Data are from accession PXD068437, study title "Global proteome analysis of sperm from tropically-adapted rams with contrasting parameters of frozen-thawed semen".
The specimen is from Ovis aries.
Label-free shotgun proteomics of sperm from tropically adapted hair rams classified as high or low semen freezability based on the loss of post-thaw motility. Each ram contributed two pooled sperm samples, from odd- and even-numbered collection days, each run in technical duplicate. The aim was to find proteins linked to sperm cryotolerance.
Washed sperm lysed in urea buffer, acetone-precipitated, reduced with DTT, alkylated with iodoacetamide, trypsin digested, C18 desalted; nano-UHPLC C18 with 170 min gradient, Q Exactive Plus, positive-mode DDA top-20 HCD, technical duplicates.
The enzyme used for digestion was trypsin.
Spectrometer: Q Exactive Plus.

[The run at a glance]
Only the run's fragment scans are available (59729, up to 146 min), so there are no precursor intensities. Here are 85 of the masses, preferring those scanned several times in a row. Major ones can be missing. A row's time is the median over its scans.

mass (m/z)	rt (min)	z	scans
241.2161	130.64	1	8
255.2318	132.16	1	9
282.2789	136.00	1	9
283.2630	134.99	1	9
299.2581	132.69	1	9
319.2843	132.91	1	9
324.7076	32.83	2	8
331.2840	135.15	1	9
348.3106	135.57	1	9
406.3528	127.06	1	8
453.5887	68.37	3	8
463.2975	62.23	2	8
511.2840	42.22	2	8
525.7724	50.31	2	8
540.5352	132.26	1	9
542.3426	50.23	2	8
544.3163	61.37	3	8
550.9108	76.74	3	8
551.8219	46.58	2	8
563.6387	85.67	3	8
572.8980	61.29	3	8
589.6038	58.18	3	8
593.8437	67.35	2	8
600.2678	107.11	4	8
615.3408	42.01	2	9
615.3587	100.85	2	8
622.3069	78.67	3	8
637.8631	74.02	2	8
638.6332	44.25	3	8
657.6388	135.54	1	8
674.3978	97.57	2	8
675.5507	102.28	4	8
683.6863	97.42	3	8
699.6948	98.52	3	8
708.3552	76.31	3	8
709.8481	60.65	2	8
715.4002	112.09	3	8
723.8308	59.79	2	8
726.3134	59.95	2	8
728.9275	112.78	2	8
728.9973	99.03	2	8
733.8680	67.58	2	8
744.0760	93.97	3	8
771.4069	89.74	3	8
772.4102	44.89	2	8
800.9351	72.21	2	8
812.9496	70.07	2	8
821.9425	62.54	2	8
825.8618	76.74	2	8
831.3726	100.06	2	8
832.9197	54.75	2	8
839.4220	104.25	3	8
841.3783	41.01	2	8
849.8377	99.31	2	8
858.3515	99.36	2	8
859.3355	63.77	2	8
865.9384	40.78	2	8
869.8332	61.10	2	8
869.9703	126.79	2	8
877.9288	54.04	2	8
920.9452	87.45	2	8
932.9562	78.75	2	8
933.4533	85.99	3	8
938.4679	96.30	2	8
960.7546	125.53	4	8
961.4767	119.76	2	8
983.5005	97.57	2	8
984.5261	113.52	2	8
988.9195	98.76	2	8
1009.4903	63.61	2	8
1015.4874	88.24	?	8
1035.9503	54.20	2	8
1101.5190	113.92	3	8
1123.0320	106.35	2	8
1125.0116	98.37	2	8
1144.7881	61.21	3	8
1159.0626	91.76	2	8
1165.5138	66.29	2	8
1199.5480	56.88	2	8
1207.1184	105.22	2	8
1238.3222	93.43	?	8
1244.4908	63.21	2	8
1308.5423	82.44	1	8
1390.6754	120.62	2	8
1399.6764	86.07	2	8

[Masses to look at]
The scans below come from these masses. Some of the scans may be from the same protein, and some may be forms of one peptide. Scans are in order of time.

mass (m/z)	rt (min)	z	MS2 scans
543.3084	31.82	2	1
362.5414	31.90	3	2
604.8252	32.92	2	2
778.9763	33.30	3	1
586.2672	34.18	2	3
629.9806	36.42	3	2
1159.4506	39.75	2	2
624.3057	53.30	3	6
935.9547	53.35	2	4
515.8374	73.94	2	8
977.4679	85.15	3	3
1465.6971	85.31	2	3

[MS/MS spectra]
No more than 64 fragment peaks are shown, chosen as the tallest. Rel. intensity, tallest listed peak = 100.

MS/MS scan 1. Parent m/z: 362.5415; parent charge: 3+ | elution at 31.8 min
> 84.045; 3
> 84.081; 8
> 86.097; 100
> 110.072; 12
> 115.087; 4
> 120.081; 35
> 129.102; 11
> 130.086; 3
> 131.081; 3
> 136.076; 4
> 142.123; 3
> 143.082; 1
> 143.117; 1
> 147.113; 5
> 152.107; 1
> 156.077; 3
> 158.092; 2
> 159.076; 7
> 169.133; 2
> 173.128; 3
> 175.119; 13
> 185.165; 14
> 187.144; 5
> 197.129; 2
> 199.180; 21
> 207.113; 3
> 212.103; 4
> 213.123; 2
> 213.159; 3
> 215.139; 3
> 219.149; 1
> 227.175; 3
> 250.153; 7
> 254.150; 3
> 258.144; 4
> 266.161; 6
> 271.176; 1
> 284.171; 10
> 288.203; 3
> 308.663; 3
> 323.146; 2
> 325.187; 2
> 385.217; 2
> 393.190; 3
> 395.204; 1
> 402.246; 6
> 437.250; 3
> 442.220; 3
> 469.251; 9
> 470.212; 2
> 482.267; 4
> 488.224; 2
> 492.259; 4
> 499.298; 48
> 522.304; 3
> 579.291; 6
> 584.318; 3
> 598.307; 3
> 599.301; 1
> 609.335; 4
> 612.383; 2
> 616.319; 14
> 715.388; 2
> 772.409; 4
Identified fragments:
  147.113 y1 +K
  284.171 y2 +H
  469.251 y4 +GQ
  616.319 y5 +F
  308.663 y5^2
  715.388 y6 +V
  772.409 y7 +G
  213.159 b2 +VL
  129.102 y1-H2O
  130.086 y1-NH3
  266.161 y2-H2O
  395.204 y3-NH3
  185.165 a2
  131.081 int. TG-CO
  159.076 int. TG
  187.144 int. LT-CO
  197.129 int. LT-H2O
  215.139 int. LT
  258.144 int. TGV
  323.146 int. GQH
  470.212 int. FGQH
  84.045 Imm-Q-NH3
  84.081 Imm-K-NH3
  86.097 Imm-L/I
  110.072 Imm-H
  120.081 Imm-F
Call: VLTGVFGQHK
Match probability: 0.99
From: Jacalin-type lectin domain-containing protein (JEQ12_012251, A0A835ZP12)

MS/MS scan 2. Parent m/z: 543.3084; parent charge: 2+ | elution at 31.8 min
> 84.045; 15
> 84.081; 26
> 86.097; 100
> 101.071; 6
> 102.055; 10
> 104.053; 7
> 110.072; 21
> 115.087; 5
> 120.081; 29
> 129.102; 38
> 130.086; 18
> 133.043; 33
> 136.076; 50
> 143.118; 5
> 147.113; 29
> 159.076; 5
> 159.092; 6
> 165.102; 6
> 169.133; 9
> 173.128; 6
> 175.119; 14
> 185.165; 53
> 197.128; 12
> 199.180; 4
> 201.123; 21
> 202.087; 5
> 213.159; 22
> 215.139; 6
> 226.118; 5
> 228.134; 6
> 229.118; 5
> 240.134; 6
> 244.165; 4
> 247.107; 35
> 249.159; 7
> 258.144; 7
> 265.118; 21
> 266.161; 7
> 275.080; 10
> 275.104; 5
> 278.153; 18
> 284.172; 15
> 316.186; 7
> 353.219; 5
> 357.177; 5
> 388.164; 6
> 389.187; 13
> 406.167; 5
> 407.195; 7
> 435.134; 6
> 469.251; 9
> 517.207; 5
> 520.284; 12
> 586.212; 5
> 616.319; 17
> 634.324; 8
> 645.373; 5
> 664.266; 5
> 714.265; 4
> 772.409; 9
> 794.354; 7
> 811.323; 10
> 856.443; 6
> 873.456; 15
The same neutral mass as scan 1, at another charge and at about the same time. Recurring here: scan 1's b2, y1, y2, y4, y5 and y7.
Identified fragments:
  147.113 y1 +K
  284.172 y2 +H
  469.251 y4 +GQ
  616.319 y5 +F
  772.409 y7 +GV
  873.456 y8 +T
  213.159 b2 +VL
  129.102 y1-H2O
  130.086 y1-NH3
  266.161 y2-H2O
  353.219 b4-H2O
  185.165 a2
  240.134 int. TGV-H2O
  258.144 int. TGV
  84.045 Imm-Q-NH3
  84.081 Imm-K-NH3
  86.097 Imm-L/I
  101.071 Imm-Q
  110.072 Imm-H
  120.081 Imm-F
Call: VLTGVFGQHK
Match probability: 0.99
From: Jacalin-type lectin domain-containing protein (JEQ12_012251, A0A835ZP12)

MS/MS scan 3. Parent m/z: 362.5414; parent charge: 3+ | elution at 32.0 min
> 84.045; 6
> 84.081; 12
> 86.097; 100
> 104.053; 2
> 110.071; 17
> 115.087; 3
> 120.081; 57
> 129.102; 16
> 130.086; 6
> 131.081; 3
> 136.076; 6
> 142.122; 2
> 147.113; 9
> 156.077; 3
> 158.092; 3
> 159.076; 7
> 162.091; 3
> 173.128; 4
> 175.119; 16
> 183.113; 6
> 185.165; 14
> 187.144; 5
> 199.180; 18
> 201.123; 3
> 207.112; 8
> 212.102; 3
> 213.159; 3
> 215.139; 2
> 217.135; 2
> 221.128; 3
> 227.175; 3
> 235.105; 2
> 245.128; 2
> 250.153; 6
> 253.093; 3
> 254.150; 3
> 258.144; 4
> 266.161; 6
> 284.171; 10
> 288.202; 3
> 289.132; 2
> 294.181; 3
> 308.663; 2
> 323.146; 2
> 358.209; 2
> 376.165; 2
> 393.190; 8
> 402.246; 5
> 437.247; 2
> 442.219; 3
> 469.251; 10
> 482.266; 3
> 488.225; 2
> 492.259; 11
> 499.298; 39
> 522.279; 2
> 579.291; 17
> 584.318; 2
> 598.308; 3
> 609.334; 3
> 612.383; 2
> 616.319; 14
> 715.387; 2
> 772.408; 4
Same neutral mass as scan 2, in a different charge state and at about the same time. Recurring here: that scan's b2, y1, y2, y4, y5 and y7.
Identified fragments:
  147.113 y1 +K
  284.171 y2 +H
  469.251 y4 +GQ
  616.319 y5 +F
  308.663 y5^2
  715.387 y6 +V
  772.408 y7 +G
  213.159 b2 +VL
  129.102 y1-H2O
  130.086 y1-NH3
  266.161 y2-H2O
  185.165 a2
  131.081 int. TG-CO
  159.076 int. TG
  187.144 int. LT-CO
  215.139 int. LT
  258.144 int. TGV
  323.146 int. GQH
  84.045 Imm-Q-NH3
  84.081 Imm-K-NH3
  86.097 Imm-L/I
  110.071 Imm-H
  120.081 Imm-F
Call: VLTGVFGQHK
Match probability: 0.99
From: Jacalin-type lectin domain-containing protein (JEQ12_012251, A0A835ZP12)

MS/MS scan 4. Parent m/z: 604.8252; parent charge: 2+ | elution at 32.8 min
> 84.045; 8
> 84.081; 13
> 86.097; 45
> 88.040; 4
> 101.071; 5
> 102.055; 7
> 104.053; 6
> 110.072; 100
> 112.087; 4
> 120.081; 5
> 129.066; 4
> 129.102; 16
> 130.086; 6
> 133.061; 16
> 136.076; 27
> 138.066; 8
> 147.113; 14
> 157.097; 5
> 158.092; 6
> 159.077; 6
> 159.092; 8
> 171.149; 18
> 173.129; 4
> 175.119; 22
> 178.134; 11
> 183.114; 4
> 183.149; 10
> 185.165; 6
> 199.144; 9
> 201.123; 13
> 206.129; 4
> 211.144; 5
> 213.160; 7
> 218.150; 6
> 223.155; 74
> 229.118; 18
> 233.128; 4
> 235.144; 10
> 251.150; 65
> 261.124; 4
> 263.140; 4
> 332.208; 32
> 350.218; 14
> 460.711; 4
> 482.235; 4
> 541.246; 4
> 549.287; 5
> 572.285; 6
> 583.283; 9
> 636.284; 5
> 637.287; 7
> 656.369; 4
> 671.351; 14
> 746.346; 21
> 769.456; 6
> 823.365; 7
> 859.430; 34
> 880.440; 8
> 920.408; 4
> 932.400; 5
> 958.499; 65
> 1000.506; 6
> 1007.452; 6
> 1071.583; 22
Identified fragments:
  175.119 y1 +R
  482.235 y4 +SYG
  583.283 y5 +T
  746.346 y6 +Y
  859.430 y7 +I
  958.499 y8 +V
  1071.583 y9 +L
  251.150 b2 +HL
  350.218 b3 +V
  158.092 y1-NH3
  332.208 b3-H2O
  223.155 a2
  185.165 int. LV-CO
  213.160 int. LV
  86.097 Imm-L/I
  110.072 Imm-H
  112.087 Imm-R-NH3
  136.076 Imm-Y
Call: HLVIYTSYGR
Match probability: 0.99
From: Jacalin-type lectin domain-containing protein (JEQ12_012251, A0A835ZP12)

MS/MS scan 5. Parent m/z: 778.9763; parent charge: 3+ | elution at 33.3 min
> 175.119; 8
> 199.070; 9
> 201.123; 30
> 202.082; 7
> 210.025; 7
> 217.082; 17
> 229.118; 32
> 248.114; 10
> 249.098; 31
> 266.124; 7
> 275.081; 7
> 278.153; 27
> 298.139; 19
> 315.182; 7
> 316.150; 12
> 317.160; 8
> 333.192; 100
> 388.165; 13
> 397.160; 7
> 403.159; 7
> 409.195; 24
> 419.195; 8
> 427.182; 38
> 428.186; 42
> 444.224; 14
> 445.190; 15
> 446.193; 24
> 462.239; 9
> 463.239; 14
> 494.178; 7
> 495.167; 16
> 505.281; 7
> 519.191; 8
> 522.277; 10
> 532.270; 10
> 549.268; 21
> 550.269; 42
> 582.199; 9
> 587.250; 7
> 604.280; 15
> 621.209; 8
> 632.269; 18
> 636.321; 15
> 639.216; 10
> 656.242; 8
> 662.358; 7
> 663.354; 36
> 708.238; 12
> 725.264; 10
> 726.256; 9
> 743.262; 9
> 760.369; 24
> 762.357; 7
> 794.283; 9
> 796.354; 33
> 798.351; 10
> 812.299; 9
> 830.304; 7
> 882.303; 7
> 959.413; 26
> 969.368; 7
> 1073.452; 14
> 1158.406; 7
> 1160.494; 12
Identified fragments:
  278.153 y2 +MK
  409.195 y3 +M
  522.277 y4 +L
  636.321 y5 +N
  796.354 y6 +C[+57.0215]
  959.413 y7 +Y
  1073.452 y8 +N
  1160.494 y9 +S
  266.124 b2 +QH
  397.160 b3 +M
  656.242 b6 +DSG
  830.304 b8 +SS
  248.114 b2-H2O
  249.098 b2-NH3
  494.178 b4-H2O
  495.167 b4-NH3
  582.199 b5-NH3
  639.216 b6-NH3
  725.264 b7-H2O
  726.256 b7-NH3
  812.299 b8-H2O
  1158.406 b12-NH3
  388.165 int. C[+57.0215]NL
Call: QHMDSGSSSSGNSNYC[+57.0215]NLMMK
Match probability: 0.99
From: Brain ribonuclease (BRN, Q29543)

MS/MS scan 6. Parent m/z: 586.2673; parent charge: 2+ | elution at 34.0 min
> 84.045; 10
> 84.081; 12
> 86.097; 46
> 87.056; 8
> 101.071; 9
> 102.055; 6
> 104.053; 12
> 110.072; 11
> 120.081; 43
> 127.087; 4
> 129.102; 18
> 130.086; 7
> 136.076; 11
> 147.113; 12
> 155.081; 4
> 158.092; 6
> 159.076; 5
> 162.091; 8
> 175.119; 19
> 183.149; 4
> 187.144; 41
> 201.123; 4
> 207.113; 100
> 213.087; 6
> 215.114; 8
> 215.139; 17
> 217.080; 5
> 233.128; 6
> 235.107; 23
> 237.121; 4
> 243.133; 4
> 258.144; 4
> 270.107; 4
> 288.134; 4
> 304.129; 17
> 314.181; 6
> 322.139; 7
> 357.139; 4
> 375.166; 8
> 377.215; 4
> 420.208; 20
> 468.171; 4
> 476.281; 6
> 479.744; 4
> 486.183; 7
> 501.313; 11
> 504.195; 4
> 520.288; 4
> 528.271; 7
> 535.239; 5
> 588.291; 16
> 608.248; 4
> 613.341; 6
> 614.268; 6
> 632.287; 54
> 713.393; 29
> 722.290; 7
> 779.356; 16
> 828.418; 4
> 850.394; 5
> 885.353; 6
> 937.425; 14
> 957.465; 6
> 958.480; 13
Identified fragments:
  147.113 y1 +K
  420.208 y4 +GSE
  535.239 y5 +D
  632.287 y6 +P
  779.356 y7 +F
  850.394 y8 +A
  937.425 y9 +S
  235.107 b2 +SF
  322.139 b3 +S
  129.102 y1-H2O
  130.086 y1-NH3
  258.144 y2-H2O
  304.129 b3-H2O
  375.166 b4-H2O
  207.113 a2
  159.076 int. SA
  213.087 int. PD
  217.080 int. SE
  270.107 int. PDG
  357.139 int. PDGS
  486.183 int. PDGSE
  84.045 Imm-E-H2O
  84.081 Imm-K-NH3
  102.055 Imm-E
  120.081 Imm-F
Call: SFSAFPDGSEK
Match probability: 0.99
From: Jacalin-type lectin domain-containing protein (JEQ12_012251, A0A835ZP12)

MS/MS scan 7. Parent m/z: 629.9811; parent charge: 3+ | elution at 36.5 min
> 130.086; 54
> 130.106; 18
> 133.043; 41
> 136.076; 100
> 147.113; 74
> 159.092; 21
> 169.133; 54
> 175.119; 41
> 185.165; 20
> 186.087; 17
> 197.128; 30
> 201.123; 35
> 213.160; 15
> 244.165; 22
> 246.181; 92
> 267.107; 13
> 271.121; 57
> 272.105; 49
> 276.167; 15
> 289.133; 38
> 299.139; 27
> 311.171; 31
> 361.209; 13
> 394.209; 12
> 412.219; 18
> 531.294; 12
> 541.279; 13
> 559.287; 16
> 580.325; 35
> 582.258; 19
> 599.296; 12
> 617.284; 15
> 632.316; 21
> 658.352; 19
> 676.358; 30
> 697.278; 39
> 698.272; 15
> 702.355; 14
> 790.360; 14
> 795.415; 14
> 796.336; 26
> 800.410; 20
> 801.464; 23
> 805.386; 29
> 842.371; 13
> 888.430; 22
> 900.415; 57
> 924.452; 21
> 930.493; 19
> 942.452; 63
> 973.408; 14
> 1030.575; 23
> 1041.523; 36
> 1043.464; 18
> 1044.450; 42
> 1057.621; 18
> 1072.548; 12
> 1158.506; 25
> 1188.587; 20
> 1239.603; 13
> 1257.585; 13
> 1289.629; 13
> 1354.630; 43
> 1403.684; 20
Identified fragments:
  147.113 y1 +K
  246.181 y2 +V
  361.209 y3 +D
  676.358 y6 +SLD
  805.386 y7 +E
  942.452 y8 +H
  1041.523 y9 +V
  1188.587 y10 +F
  1289.629 y11 +T
  1403.684 y12 +N
  800.410 y14^2 +PV
  289.133 b2 +C[+57.0215]K
  599.296 b5 +PVN
  130.086 y1-NH3
  924.452 y8-H2O
  271.121 b2-H2O
  272.105 b2-NH3
  133.043 a1
  311.171 int. PVN
  412.219 int. PVNT
  559.287 int. PVNTF
  658.352 int. PVNTFV
Call: C[+57.0215]KPVNTFVHESLDDVK
Match probability: 0.99
From: Brain ribonuclease (BRN, Q29543)

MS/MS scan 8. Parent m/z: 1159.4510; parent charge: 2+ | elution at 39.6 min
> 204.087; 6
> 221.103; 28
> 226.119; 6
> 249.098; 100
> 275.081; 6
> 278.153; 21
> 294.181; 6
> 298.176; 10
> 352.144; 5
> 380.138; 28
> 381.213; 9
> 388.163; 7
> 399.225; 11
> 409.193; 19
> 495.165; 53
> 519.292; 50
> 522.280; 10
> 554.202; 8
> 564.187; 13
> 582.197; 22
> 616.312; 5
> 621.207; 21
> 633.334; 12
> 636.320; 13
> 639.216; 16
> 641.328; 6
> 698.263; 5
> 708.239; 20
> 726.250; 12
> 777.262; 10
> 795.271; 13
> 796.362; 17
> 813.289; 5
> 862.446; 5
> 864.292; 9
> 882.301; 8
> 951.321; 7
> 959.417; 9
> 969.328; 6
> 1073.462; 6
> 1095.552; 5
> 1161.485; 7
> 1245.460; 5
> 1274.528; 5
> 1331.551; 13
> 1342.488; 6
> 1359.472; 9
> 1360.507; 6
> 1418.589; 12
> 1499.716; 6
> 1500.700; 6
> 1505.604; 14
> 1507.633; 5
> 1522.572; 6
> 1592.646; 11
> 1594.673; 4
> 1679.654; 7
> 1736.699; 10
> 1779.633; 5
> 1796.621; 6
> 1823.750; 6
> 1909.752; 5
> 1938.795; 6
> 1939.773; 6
Against scan 5, the neutral mass is about 17.02 Da lighter. Recurring here: that scan's y2, y3, y4, y5, y6, y7 and y8. Moved by the same mass: that scan's b2 to 249.098, b3 to 380.138, b6 to 639.216, b8 to 813.289.
Identified fragments:
  278.153 y2 +MK
  409.193 y3 +M
  522.280 y4 +L
  636.320 y5 +N
  796.362 y6 +C[+57.0215]
  959.417 y7 +Y
  1073.462 y8 +N
  1274.528 y10 +NS
  1331.551 y11 +G
  1418.589 y12 +S
  1505.604 y13 +S
  1592.646 y14 +S
  1679.654 y15 +S
  1736.699 y16 +G
  1823.750 y17 +S
  1938.795 y18 +D
  249.098 b2 +[-17.0265]-QH
  380.138 b3 +M
  495.165 b4 +D
  582.197 b5 +S
  639.216 b6 +G
  726.250 b7 +S
  813.289 b8 +S
  1245.460 b13
  1359.472 b14 +N
  1522.572 b15 +Y
  1796.621 b17 +C[+57.0215]N
  564.187 b5-H2O
  621.207 b6-H2O
  708.239 b7-H2O
  795.271 b8-H2O
  882.301 b9-H2O
  969.328 b10-H2O
  221.103 a2
  352.144 a3
  554.202 a5
  275.081 int. C[+57.0215]N
  388.163 int. C[+57.0215]NL
Call: [-17.0265]-QHMDSGSSSSGNSNYC[+57.0215]NLMMK
Match probability: 0.99
From: Brain ribonuclease (BRN, Q29543)

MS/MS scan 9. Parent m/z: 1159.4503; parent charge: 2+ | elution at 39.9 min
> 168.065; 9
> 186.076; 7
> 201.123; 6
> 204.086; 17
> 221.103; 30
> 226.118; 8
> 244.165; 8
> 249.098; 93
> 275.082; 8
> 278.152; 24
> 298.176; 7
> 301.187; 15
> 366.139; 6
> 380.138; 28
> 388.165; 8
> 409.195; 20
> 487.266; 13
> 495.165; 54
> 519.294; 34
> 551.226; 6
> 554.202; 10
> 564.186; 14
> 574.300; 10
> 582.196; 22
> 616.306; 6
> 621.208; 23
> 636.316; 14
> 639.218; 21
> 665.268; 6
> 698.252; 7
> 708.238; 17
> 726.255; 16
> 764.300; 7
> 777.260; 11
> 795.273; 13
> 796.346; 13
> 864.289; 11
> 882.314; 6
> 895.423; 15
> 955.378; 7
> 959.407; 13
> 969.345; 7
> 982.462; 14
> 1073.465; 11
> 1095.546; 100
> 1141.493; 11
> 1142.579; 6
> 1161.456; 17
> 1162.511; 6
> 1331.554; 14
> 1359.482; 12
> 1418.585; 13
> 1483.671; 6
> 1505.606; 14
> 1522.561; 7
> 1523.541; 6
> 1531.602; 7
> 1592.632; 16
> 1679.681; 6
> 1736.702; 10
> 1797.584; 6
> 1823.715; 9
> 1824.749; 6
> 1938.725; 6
The same precursor as scan 8 and at about the same time. Recurring here: that scan's y8, y11, y12, y13, y14, y15, y16 and y17.
Identified fragments:
  278.152 y2 +MK
  409.195 y3 +M
  636.316 y5 +NL
  796.346 y6 +C[+57.0215]
  959.407 y7 +Y
  1073.465 y8 +N
  1331.554 y11 +GNS
  1418.585 y12 +S
  1505.606 y13 +S
  1592.632 y14 +S
  1679.681 y15 +S
  1736.702 y16 +G
  1823.715 y17 +S
  1938.725 y18 +D
  249.098 b2 +[-17.0265]-QH
  380.138 b3 +M
  495.165 b4 +D
  582.196 b5 +S
  639.218 b6 +G
  726.255 b7 +S
  1359.482 b14
  1522.561 b15 +Y
  564.186 b5-H2O
  621.208 b6-H2O
  708.238 b7-H2O
  795.273 b8-H2O
  882.314 b9-H2O
  969.345 b10-H2O
  221.103 a2
  554.202 a5
  698.252 a7
  275.082 int. C[+57.0215]N
  388.165 int. C[+57.0215]NL
  551.226 int. YC[+57.0215]NL
Call: [-17.0265]-QHMDSGSSSSGNSNYC[+57.0215]NLMMK
Match probability: 0.99
From: Brain ribonuclease (BRN, Q29543)

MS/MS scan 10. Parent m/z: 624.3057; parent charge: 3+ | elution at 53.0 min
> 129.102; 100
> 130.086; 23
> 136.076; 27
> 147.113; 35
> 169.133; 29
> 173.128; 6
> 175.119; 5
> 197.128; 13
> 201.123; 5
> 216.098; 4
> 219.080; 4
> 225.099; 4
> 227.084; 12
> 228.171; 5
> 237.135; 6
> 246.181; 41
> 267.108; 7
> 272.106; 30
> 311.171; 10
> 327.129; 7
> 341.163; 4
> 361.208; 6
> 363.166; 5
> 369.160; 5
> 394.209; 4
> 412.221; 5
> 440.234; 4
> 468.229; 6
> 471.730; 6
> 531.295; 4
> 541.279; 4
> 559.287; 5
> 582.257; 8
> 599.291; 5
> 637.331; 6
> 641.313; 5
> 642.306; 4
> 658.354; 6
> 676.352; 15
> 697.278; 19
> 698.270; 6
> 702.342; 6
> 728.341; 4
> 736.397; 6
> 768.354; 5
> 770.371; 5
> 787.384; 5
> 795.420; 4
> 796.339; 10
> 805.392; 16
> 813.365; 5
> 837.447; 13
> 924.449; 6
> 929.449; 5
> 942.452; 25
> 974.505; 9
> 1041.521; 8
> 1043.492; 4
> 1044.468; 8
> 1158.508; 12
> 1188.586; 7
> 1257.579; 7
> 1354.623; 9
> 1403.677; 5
Compared with scan 7, this peptide measures about 17.03 Da lighter. Shared peaks include that scan's y2, y3, y6, y7, y8, y9, y10 and y12. Moved by the same mass: that scan's b2 to 272.106.
Identified fragments:
  147.113 y1 +K
  246.181 y2 +V
  361.208 y3 +D
  676.352 y6 +SLD
  805.392 y7 +E
  942.452 y8 +H
  471.730 y8^2
  1041.521 y9 +V
  1188.586 y10 +F
  1403.677 y12 +NT
  702.342 y12^2
  272.106 b2 +C[+39.9949]K
  369.160 b3 +P
  468.229 b4 +V
  929.449 b8
  813.365 b14^2
  129.102 y1-H2O
  130.086 y1-NH3
  228.171 y2-H2O
  787.384 y7-H2O
  924.449 y8-H2O
  341.163 a3
  440.234 a4
  311.171 int. PVN
  363.166 int. NTF
  412.221 int. PVNT
  559.287 int. PVNTF
  658.354 int. PVNTFV
Call: C[+39.9949]KPVNTFVHESLDDVK
Match probability: 0.75
Also possible: anything else, 0.25
From: Brain ribonuclease (BRN, Q29543), if the peptide is right

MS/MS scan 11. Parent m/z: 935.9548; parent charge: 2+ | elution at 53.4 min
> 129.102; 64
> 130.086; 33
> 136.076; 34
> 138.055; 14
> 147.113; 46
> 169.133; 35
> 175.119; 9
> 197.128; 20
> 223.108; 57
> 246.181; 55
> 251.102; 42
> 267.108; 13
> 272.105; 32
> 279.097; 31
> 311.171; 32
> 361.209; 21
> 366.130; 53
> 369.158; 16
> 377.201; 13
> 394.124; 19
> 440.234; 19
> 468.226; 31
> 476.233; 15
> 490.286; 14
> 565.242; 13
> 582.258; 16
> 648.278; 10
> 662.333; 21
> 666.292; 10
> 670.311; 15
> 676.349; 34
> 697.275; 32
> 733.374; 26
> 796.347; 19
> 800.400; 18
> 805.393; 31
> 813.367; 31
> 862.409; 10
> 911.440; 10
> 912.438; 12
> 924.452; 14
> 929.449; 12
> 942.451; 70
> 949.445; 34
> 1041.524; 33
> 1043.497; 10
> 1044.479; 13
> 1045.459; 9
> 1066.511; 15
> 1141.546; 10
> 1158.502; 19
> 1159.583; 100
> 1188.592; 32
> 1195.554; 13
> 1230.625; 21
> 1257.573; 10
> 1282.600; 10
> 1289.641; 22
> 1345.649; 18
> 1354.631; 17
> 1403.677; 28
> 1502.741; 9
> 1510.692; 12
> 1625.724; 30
Compared with scan 7, this peptide measures about 17.03 Da lighter. The peaks in common include that scan's y6, y7, y8, y9, y10, y11, y12 and y14^2. Shifted by that mass: scan 7's b2 to 272.105.
Identified fragments:
  147.113 y1 +K
  246.181 y2 +V
  361.209 y3 +D
  476.233 y4 +D
  676.349 y6 +SL
  805.393 y7 +E
  942.451 y8 +H
  1041.524 y9 +V
  1188.592 y10 +F
  1289.641 y11 +T
  1403.677 y12 +N
  1502.741 y13 +V
  800.400 y14^2 +P
  272.105 b2 +C[+39.9949]K
  369.158 b3 +P
  468.226 b4 +V
  929.449 b8
  1066.511 b9 +H
  1195.554 b10 +E
  1510.692 b13 +SLD
  1625.724 b14 +D
  813.367 b14^2
  129.102 y1-H2O
  130.086 y1-NH3
  565.242 b5-NH3
  666.292 b6-NH3
  911.440 b8-H2O
  440.234 a4
  169.133 int. PV-CO
  197.128 int. PV
  267.108 int. HE
  311.171 int. PVN
Call: C[+39.9949]KPVNTFVHESLDDVK
Match probability: 0.75
Also possible: anything else, 0.25
From: Brain ribonuclease (BRN, Q29543), if the peptide is right

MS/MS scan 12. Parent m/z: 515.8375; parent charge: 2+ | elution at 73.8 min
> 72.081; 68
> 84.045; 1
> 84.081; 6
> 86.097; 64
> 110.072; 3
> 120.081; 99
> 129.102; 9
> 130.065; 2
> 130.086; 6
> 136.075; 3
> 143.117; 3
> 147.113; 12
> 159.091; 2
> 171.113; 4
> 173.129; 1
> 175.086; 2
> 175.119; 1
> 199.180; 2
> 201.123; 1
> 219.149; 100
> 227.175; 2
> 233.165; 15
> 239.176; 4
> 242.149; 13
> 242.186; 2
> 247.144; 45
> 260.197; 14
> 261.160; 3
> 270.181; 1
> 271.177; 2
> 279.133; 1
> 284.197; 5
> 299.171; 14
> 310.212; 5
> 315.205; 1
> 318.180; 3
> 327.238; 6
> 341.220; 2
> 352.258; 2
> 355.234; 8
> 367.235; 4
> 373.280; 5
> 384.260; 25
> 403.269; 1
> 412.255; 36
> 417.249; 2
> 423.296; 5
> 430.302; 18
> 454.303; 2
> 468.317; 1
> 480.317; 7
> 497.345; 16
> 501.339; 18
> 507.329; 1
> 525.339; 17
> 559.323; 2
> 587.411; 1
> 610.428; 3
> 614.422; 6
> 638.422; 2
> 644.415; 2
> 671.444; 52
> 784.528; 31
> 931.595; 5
Identified fragments:
  147.113 y1 +K
  260.197 y2 +I
  373.280 y3 +L
  430.302 y4 +G
  501.339 y5 +A
  614.422 y6 +I
  671.444 y7 +G
  784.528 y8 +I
  931.595 y9 +F
  247.144 b2 +VF
  417.249 b4 +IG
  129.102 y1-H2O
  130.086 y1-NH3
  242.186 y2-H2O
  219.149 a2
  143.117 int. IG-CO
  171.113 int. IG
  199.180 int. LI-CO
  227.175 int. LI
  233.165 int. FI-CO
  242.149 int. GIA
  261.160 int. FI
  284.197 int. IGI
  299.171 int. GIAG
  318.180 int. FIG
  355.234 int. IGIA
  72.081 Imm-V
  84.081 Imm-K-NH3
  86.097 Imm-L/I
  120.081 Imm-F
Call: VFIGIAGLIK
Match probability: 0.99
From: Jacalin-type lectin domain-containing protein (JEQ12_012251, A0A835ZP12)

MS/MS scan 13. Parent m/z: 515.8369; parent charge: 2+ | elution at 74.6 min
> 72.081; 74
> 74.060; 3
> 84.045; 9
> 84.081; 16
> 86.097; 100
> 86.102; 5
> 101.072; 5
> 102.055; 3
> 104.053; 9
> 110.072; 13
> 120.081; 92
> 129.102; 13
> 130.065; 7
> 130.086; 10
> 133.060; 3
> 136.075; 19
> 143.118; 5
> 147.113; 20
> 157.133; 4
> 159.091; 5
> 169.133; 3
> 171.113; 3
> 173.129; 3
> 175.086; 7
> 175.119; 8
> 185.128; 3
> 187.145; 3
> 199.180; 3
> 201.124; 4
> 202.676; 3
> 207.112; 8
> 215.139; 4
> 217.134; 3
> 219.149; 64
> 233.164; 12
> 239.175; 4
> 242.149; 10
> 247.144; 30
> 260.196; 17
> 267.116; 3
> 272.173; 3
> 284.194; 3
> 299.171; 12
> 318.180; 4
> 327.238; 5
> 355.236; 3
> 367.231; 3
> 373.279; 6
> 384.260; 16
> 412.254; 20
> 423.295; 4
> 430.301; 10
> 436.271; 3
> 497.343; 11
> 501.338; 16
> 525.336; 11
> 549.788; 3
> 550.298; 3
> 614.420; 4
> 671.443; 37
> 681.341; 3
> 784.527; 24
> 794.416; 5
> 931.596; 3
The same precursor as scan 12. The peaks in common include scan 12's y2, y3, y4, y5, y6, y7, y8 and y9.
Identified fragments:
  147.113 y1 +K
  260.196 y2 +I
  373.279 y3 +L
  430.301 y4 +G
  501.338 y5 +A
  614.420 y6 +I
  671.443 y7 +G
  784.527 y8 +I
  931.596 y9 +F
  247.144 b2 +VF
  129.102 y1-H2O
  130.086 y1-NH3
  219.149 a2
  143.118 int. IG-CO
  157.133 int. IA-CO
  171.113 int. IG
  185.128 int. IA
  242.149 int. GIA
  284.194 int. IGI
  299.171 int. GIAG
  318.180 int. FIG
  355.236 int. IGIA
  72.081 Imm-V
  84.081 Imm-K-NH3
  86.097 Imm-L/I
  120.081 Imm-F
Call: VFIGIAGLIK
Match probability: 0.99
From: Jacalin-type lectin domain-containing protein (JEQ12_012251, A0A835ZP12)

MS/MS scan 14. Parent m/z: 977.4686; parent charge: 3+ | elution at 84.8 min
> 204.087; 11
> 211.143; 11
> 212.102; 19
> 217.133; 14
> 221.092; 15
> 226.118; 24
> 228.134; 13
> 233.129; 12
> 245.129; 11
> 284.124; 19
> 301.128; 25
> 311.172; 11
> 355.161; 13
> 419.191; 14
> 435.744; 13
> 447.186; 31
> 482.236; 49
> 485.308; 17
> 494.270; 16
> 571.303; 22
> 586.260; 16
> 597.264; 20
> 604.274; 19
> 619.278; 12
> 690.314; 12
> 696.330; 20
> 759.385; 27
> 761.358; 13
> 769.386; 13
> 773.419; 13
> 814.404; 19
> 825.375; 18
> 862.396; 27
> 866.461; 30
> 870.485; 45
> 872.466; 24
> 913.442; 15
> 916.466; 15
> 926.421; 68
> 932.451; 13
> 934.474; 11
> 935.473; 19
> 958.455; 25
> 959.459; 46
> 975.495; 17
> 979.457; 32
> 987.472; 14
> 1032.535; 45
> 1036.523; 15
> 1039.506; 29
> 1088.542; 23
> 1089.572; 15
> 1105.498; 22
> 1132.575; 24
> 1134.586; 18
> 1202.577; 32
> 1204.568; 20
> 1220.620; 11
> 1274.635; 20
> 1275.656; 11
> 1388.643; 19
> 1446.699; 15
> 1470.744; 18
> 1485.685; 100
Identified fragments:
  482.236 y4
  597.264 y5 +D
  696.330 y6 +V
  825.375 y7 +E
  926.421 y8 +T
  1039.506 y9 +I
  1202.577 y10 +Y
  1388.643 y12 +GE
  1485.685 y13 +P
  221.092 b2 +YG
  604.274 b7
  1105.498 b11
  1204.568 b12 +V
  586.260 b7-H2O
  212.102 int. PGG
  226.118 int. GAP
  284.124 int. PGE
  355.161 int. PQE
  447.186 int. PGEY
Call: YGAPGGTPQEFVLQPGEYITEVDGSYR
Match probability: 0.99
From: Jacalin-type lectin domain-containing protein (JEQ12_012251, A0A835ZP12)

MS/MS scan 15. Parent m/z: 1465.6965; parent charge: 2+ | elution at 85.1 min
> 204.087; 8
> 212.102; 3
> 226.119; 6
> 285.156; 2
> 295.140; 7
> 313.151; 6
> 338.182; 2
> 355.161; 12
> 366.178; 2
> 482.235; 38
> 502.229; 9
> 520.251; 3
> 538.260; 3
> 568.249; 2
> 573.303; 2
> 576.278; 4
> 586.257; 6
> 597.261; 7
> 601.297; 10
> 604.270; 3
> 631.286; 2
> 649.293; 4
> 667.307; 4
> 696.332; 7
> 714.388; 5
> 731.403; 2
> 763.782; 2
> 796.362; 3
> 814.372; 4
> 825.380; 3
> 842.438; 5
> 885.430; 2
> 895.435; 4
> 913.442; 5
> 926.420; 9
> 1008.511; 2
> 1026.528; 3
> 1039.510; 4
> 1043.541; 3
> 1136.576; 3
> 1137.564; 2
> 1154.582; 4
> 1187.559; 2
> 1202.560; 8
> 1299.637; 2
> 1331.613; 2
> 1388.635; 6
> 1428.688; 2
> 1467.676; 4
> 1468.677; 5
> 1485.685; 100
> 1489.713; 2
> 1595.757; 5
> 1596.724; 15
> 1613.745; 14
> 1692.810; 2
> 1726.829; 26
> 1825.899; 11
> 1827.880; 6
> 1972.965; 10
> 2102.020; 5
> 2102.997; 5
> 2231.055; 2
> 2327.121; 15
Same neutral mass as scan 14, at another charge and at about the same time. The peaks in common include that scan's y5, y6, y7, y8, y9, y10, y12 and y13.
Identified fragments:
  338.182 y2 +YR
  482.235 y4 +GS
  597.261 y5 +D
  696.332 y6 +V
  825.380 y7 +E
  926.420 y8 +T
  1039.510 y9 +I
  1202.560 y10 +Y
  1331.613 y11 +E
  1388.635 y12 +G
  1485.685 y13 +P
  1613.745 y14 +Q
  1726.829 y15 +L
  1825.899 y16 +V
  1972.965 y17 +F
  2102.020 y18 +E
  2327.121 y20 +PQ
  604.270 b7
  1467.676 y13-H2O
  1596.724 y14-NH3
  586.257 b7-H2O
  1299.637 b13-H2O
  1428.688 b14-NH3
  576.278 a7
  212.102 int. PGG
  226.119 int. PQ
  313.151 int. PGGT
  355.161 int. PQE
  502.229 int. PQEF
  538.260 int. PGGTPQ
  601.297 int. PQEFV
  1468.677 y13-H2O M+1
Call: YGAPGGTPQEFVLQPGEYITEVDGSYR
Match probability: 0.99
From: Jacalin-type lectin domain-containing protein (JEQ12_012251, A0A835ZP12)

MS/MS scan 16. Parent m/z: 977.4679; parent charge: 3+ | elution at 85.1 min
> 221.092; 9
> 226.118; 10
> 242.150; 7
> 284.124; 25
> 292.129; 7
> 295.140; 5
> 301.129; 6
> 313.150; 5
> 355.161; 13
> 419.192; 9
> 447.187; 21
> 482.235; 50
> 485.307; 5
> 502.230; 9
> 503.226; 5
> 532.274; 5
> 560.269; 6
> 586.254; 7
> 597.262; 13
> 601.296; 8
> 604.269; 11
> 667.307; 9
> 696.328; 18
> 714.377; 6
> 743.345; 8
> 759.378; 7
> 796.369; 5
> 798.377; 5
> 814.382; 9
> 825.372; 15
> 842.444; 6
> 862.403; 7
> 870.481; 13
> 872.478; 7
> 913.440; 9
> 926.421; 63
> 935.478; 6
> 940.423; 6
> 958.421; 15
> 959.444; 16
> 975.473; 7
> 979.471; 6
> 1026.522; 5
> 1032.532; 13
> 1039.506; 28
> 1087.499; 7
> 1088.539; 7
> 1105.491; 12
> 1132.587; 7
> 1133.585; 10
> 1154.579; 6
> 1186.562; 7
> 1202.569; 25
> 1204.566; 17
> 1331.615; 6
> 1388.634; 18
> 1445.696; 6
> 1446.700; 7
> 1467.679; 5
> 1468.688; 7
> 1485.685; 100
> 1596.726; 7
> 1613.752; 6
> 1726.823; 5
Same precursor as scan 14 and at about the same time. Recurring here: that scan's y5, y6, y7, y8, y9, y10, y12 and y13.
Identified fragments:
  482.235 y4
  597.262 y5 +D
  696.328 y6 +V
  825.372 y7 +E
  926.421 y8 +T
  1039.506 y9 +I
  1202.569 y10 +Y
  1331.615 y11 +E
  1388.634 y12 +G
  1485.685 y13 +P
  743.345 y13^2
  1613.752 y14 +Q
  1726.823 y15 +L
  913.440 y16^2 +V
  221.092 b2 +YG
  292.129 b3 +A
  503.226 b6 +PGG
  604.269 b7 +T
  958.421 b10 +PQE
  1105.491 b11 +F
  1204.566 b12 +V
  1445.696 b14 +LQ
  1467.679 y13-H2O
  1596.726 y14-NH3
  798.377 y14-H2O^2
  586.254 b7-H2O
  940.423 b10-H2O
  1186.562 b12-H2O
  226.118 int. PQ
  242.150 int. LQ
  284.124 int. PGE
  313.150 int. PGGT
  355.161 int. PQE
  447.187 int. PGEY
  502.230 int. PQEF
  560.269 int. PGEYI
  601.296 int. PQEFV
  714.377 int. PQEFVL
  1446.700 b14 M+1
  1468.688 y13-H2O M+1
Call: YGAPGGTPQEFVLQPGEYITEVDGSYR
Match probability: 0.99
From: Jacalin-type lectin domain-containing protein (JEQ12_012251, A0A835ZP12)

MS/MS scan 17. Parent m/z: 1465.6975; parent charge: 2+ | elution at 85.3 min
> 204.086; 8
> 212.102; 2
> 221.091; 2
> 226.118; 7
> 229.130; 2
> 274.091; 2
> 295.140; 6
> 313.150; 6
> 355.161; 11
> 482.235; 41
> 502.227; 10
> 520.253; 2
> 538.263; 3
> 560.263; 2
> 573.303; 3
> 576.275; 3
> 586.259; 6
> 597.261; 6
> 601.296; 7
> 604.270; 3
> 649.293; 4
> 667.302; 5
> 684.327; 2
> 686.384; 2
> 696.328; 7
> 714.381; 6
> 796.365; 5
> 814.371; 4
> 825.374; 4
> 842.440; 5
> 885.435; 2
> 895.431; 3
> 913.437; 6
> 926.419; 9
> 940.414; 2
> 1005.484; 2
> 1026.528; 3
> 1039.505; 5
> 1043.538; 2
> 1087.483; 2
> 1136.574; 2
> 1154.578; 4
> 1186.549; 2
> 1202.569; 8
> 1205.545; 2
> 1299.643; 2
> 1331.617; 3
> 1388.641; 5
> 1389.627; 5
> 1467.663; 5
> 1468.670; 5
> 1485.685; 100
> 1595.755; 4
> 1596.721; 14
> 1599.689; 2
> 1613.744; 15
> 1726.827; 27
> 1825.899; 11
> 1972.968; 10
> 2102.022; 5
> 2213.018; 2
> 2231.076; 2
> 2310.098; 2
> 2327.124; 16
Same neutral mass as scan 16, at another charge and at about the same time. The peaks in common include scan 16's y8, y9, y10, y11, y12, y13, y14 and y15.
Identified fragments:
  482.235 y4
  597.261 y5 +D
  696.328 y6 +V
  825.374 y7 +E
  926.419 y8 +T
  1039.505 y9 +I
  1202.569 y10 +Y
  1331.617 y11 +E
  1388.641 y12 +G
  1485.685 y13 +P
  1613.744 y14 +Q
  1726.827 y15 +L
  1825.899 y16 +V
  1972.968 y17 +F
  2102.022 y18 +E
  2327.124 y20 +PQ
  221.091 b2 +YG
  604.270 b7
  1467.663 y13-H2O
  1468.670 y13-NH3
  1596.721 y14-NH3
  2213.018 y19-NH3
  2310.098 y20-NH3
  586.259 b7-H2O
  940.414 b10-H2O
  1087.483 b11-H2O
  1186.549 b12-H2O
  1299.643 b13-H2O
  576.275 a7
  212.102 int. PGG
  226.118 int. PQ
  313.150 int. PGGT
  355.161 int. PQE
  502.227 int. PQEF
  538.263 int. PGGTPQ
  601.296 int. PQEFV
  714.381 int. PQEFVL
Call: YGAPGGTPQEFVLQPGEYITEVDGSYR
Match probability: 0.99
From: Jacalin-type lectin domain-containing protein (JEQ12_012251, A0A835ZP12)

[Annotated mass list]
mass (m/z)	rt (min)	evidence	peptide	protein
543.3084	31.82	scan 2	VLTGVFGQHK	Jacalin-type lectin domain-containing protein (A0A835ZP12)
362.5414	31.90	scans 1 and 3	VLTGVFGQHK	Jacalin-type lectin domain-containing protein (A0A835ZP12)
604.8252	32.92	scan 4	HLVIYTSYGR	Jacalin-type lectin domain-containing protein (A0A835ZP12)
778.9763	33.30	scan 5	QHMDSGSSSSGNSNYC[+57.0215]NLMMK	BRN
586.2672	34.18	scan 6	SFSAFPDGSEK	Jacalin-type lectin domain-containing protein (A0A835ZP12)
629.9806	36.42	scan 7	C[+57.0215]KPVNTFVHESLDDVK	BRN
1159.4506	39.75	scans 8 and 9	[-17.0265]-QHMDSGSSSSGNSNYC[+57.0215]NLMMK	BRN
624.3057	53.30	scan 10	C[+39.9949]KPVNTFVHESLDDVK (uncertain)	BRN, if the peptide is right
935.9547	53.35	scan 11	C[+39.9949]KPVNTFVHESLDDVK (uncertain)	BRN, if the peptide is right
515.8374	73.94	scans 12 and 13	VFIGIAGLIK	Jacalin-type lectin domain-containing protein (A0A835ZP12)
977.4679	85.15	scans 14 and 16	YGAPGGTPQEFVLQPGEYITEVDGSYR	Jacalin-type lectin domain-containing protein (A0A835ZP12)
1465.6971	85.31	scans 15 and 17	YGAPGGTPQEFVLQPGEYITEVDGSYR	Jacalin-type lectin domain-containing protein (A0A835ZP12)

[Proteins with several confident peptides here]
- Scans 1, 2, 3, 4, 6, 12, 13, 14, 15, 16 and 17: 5 peptides of Jacalin-type lectin domain-containing protein (JEQ12_012251, A0A835ZP12). These scans cover residues 87-96, 110-136, 141-150 and 161-181 of its 210 residues.
- Scans 5, 7, 8 and 9: 2 peptides of Brain ribonuclease (BRN, Q29543). These scans cover residues 11-31 and 40-55 of its 143 residues. Scans 10 and 11 may belong here too.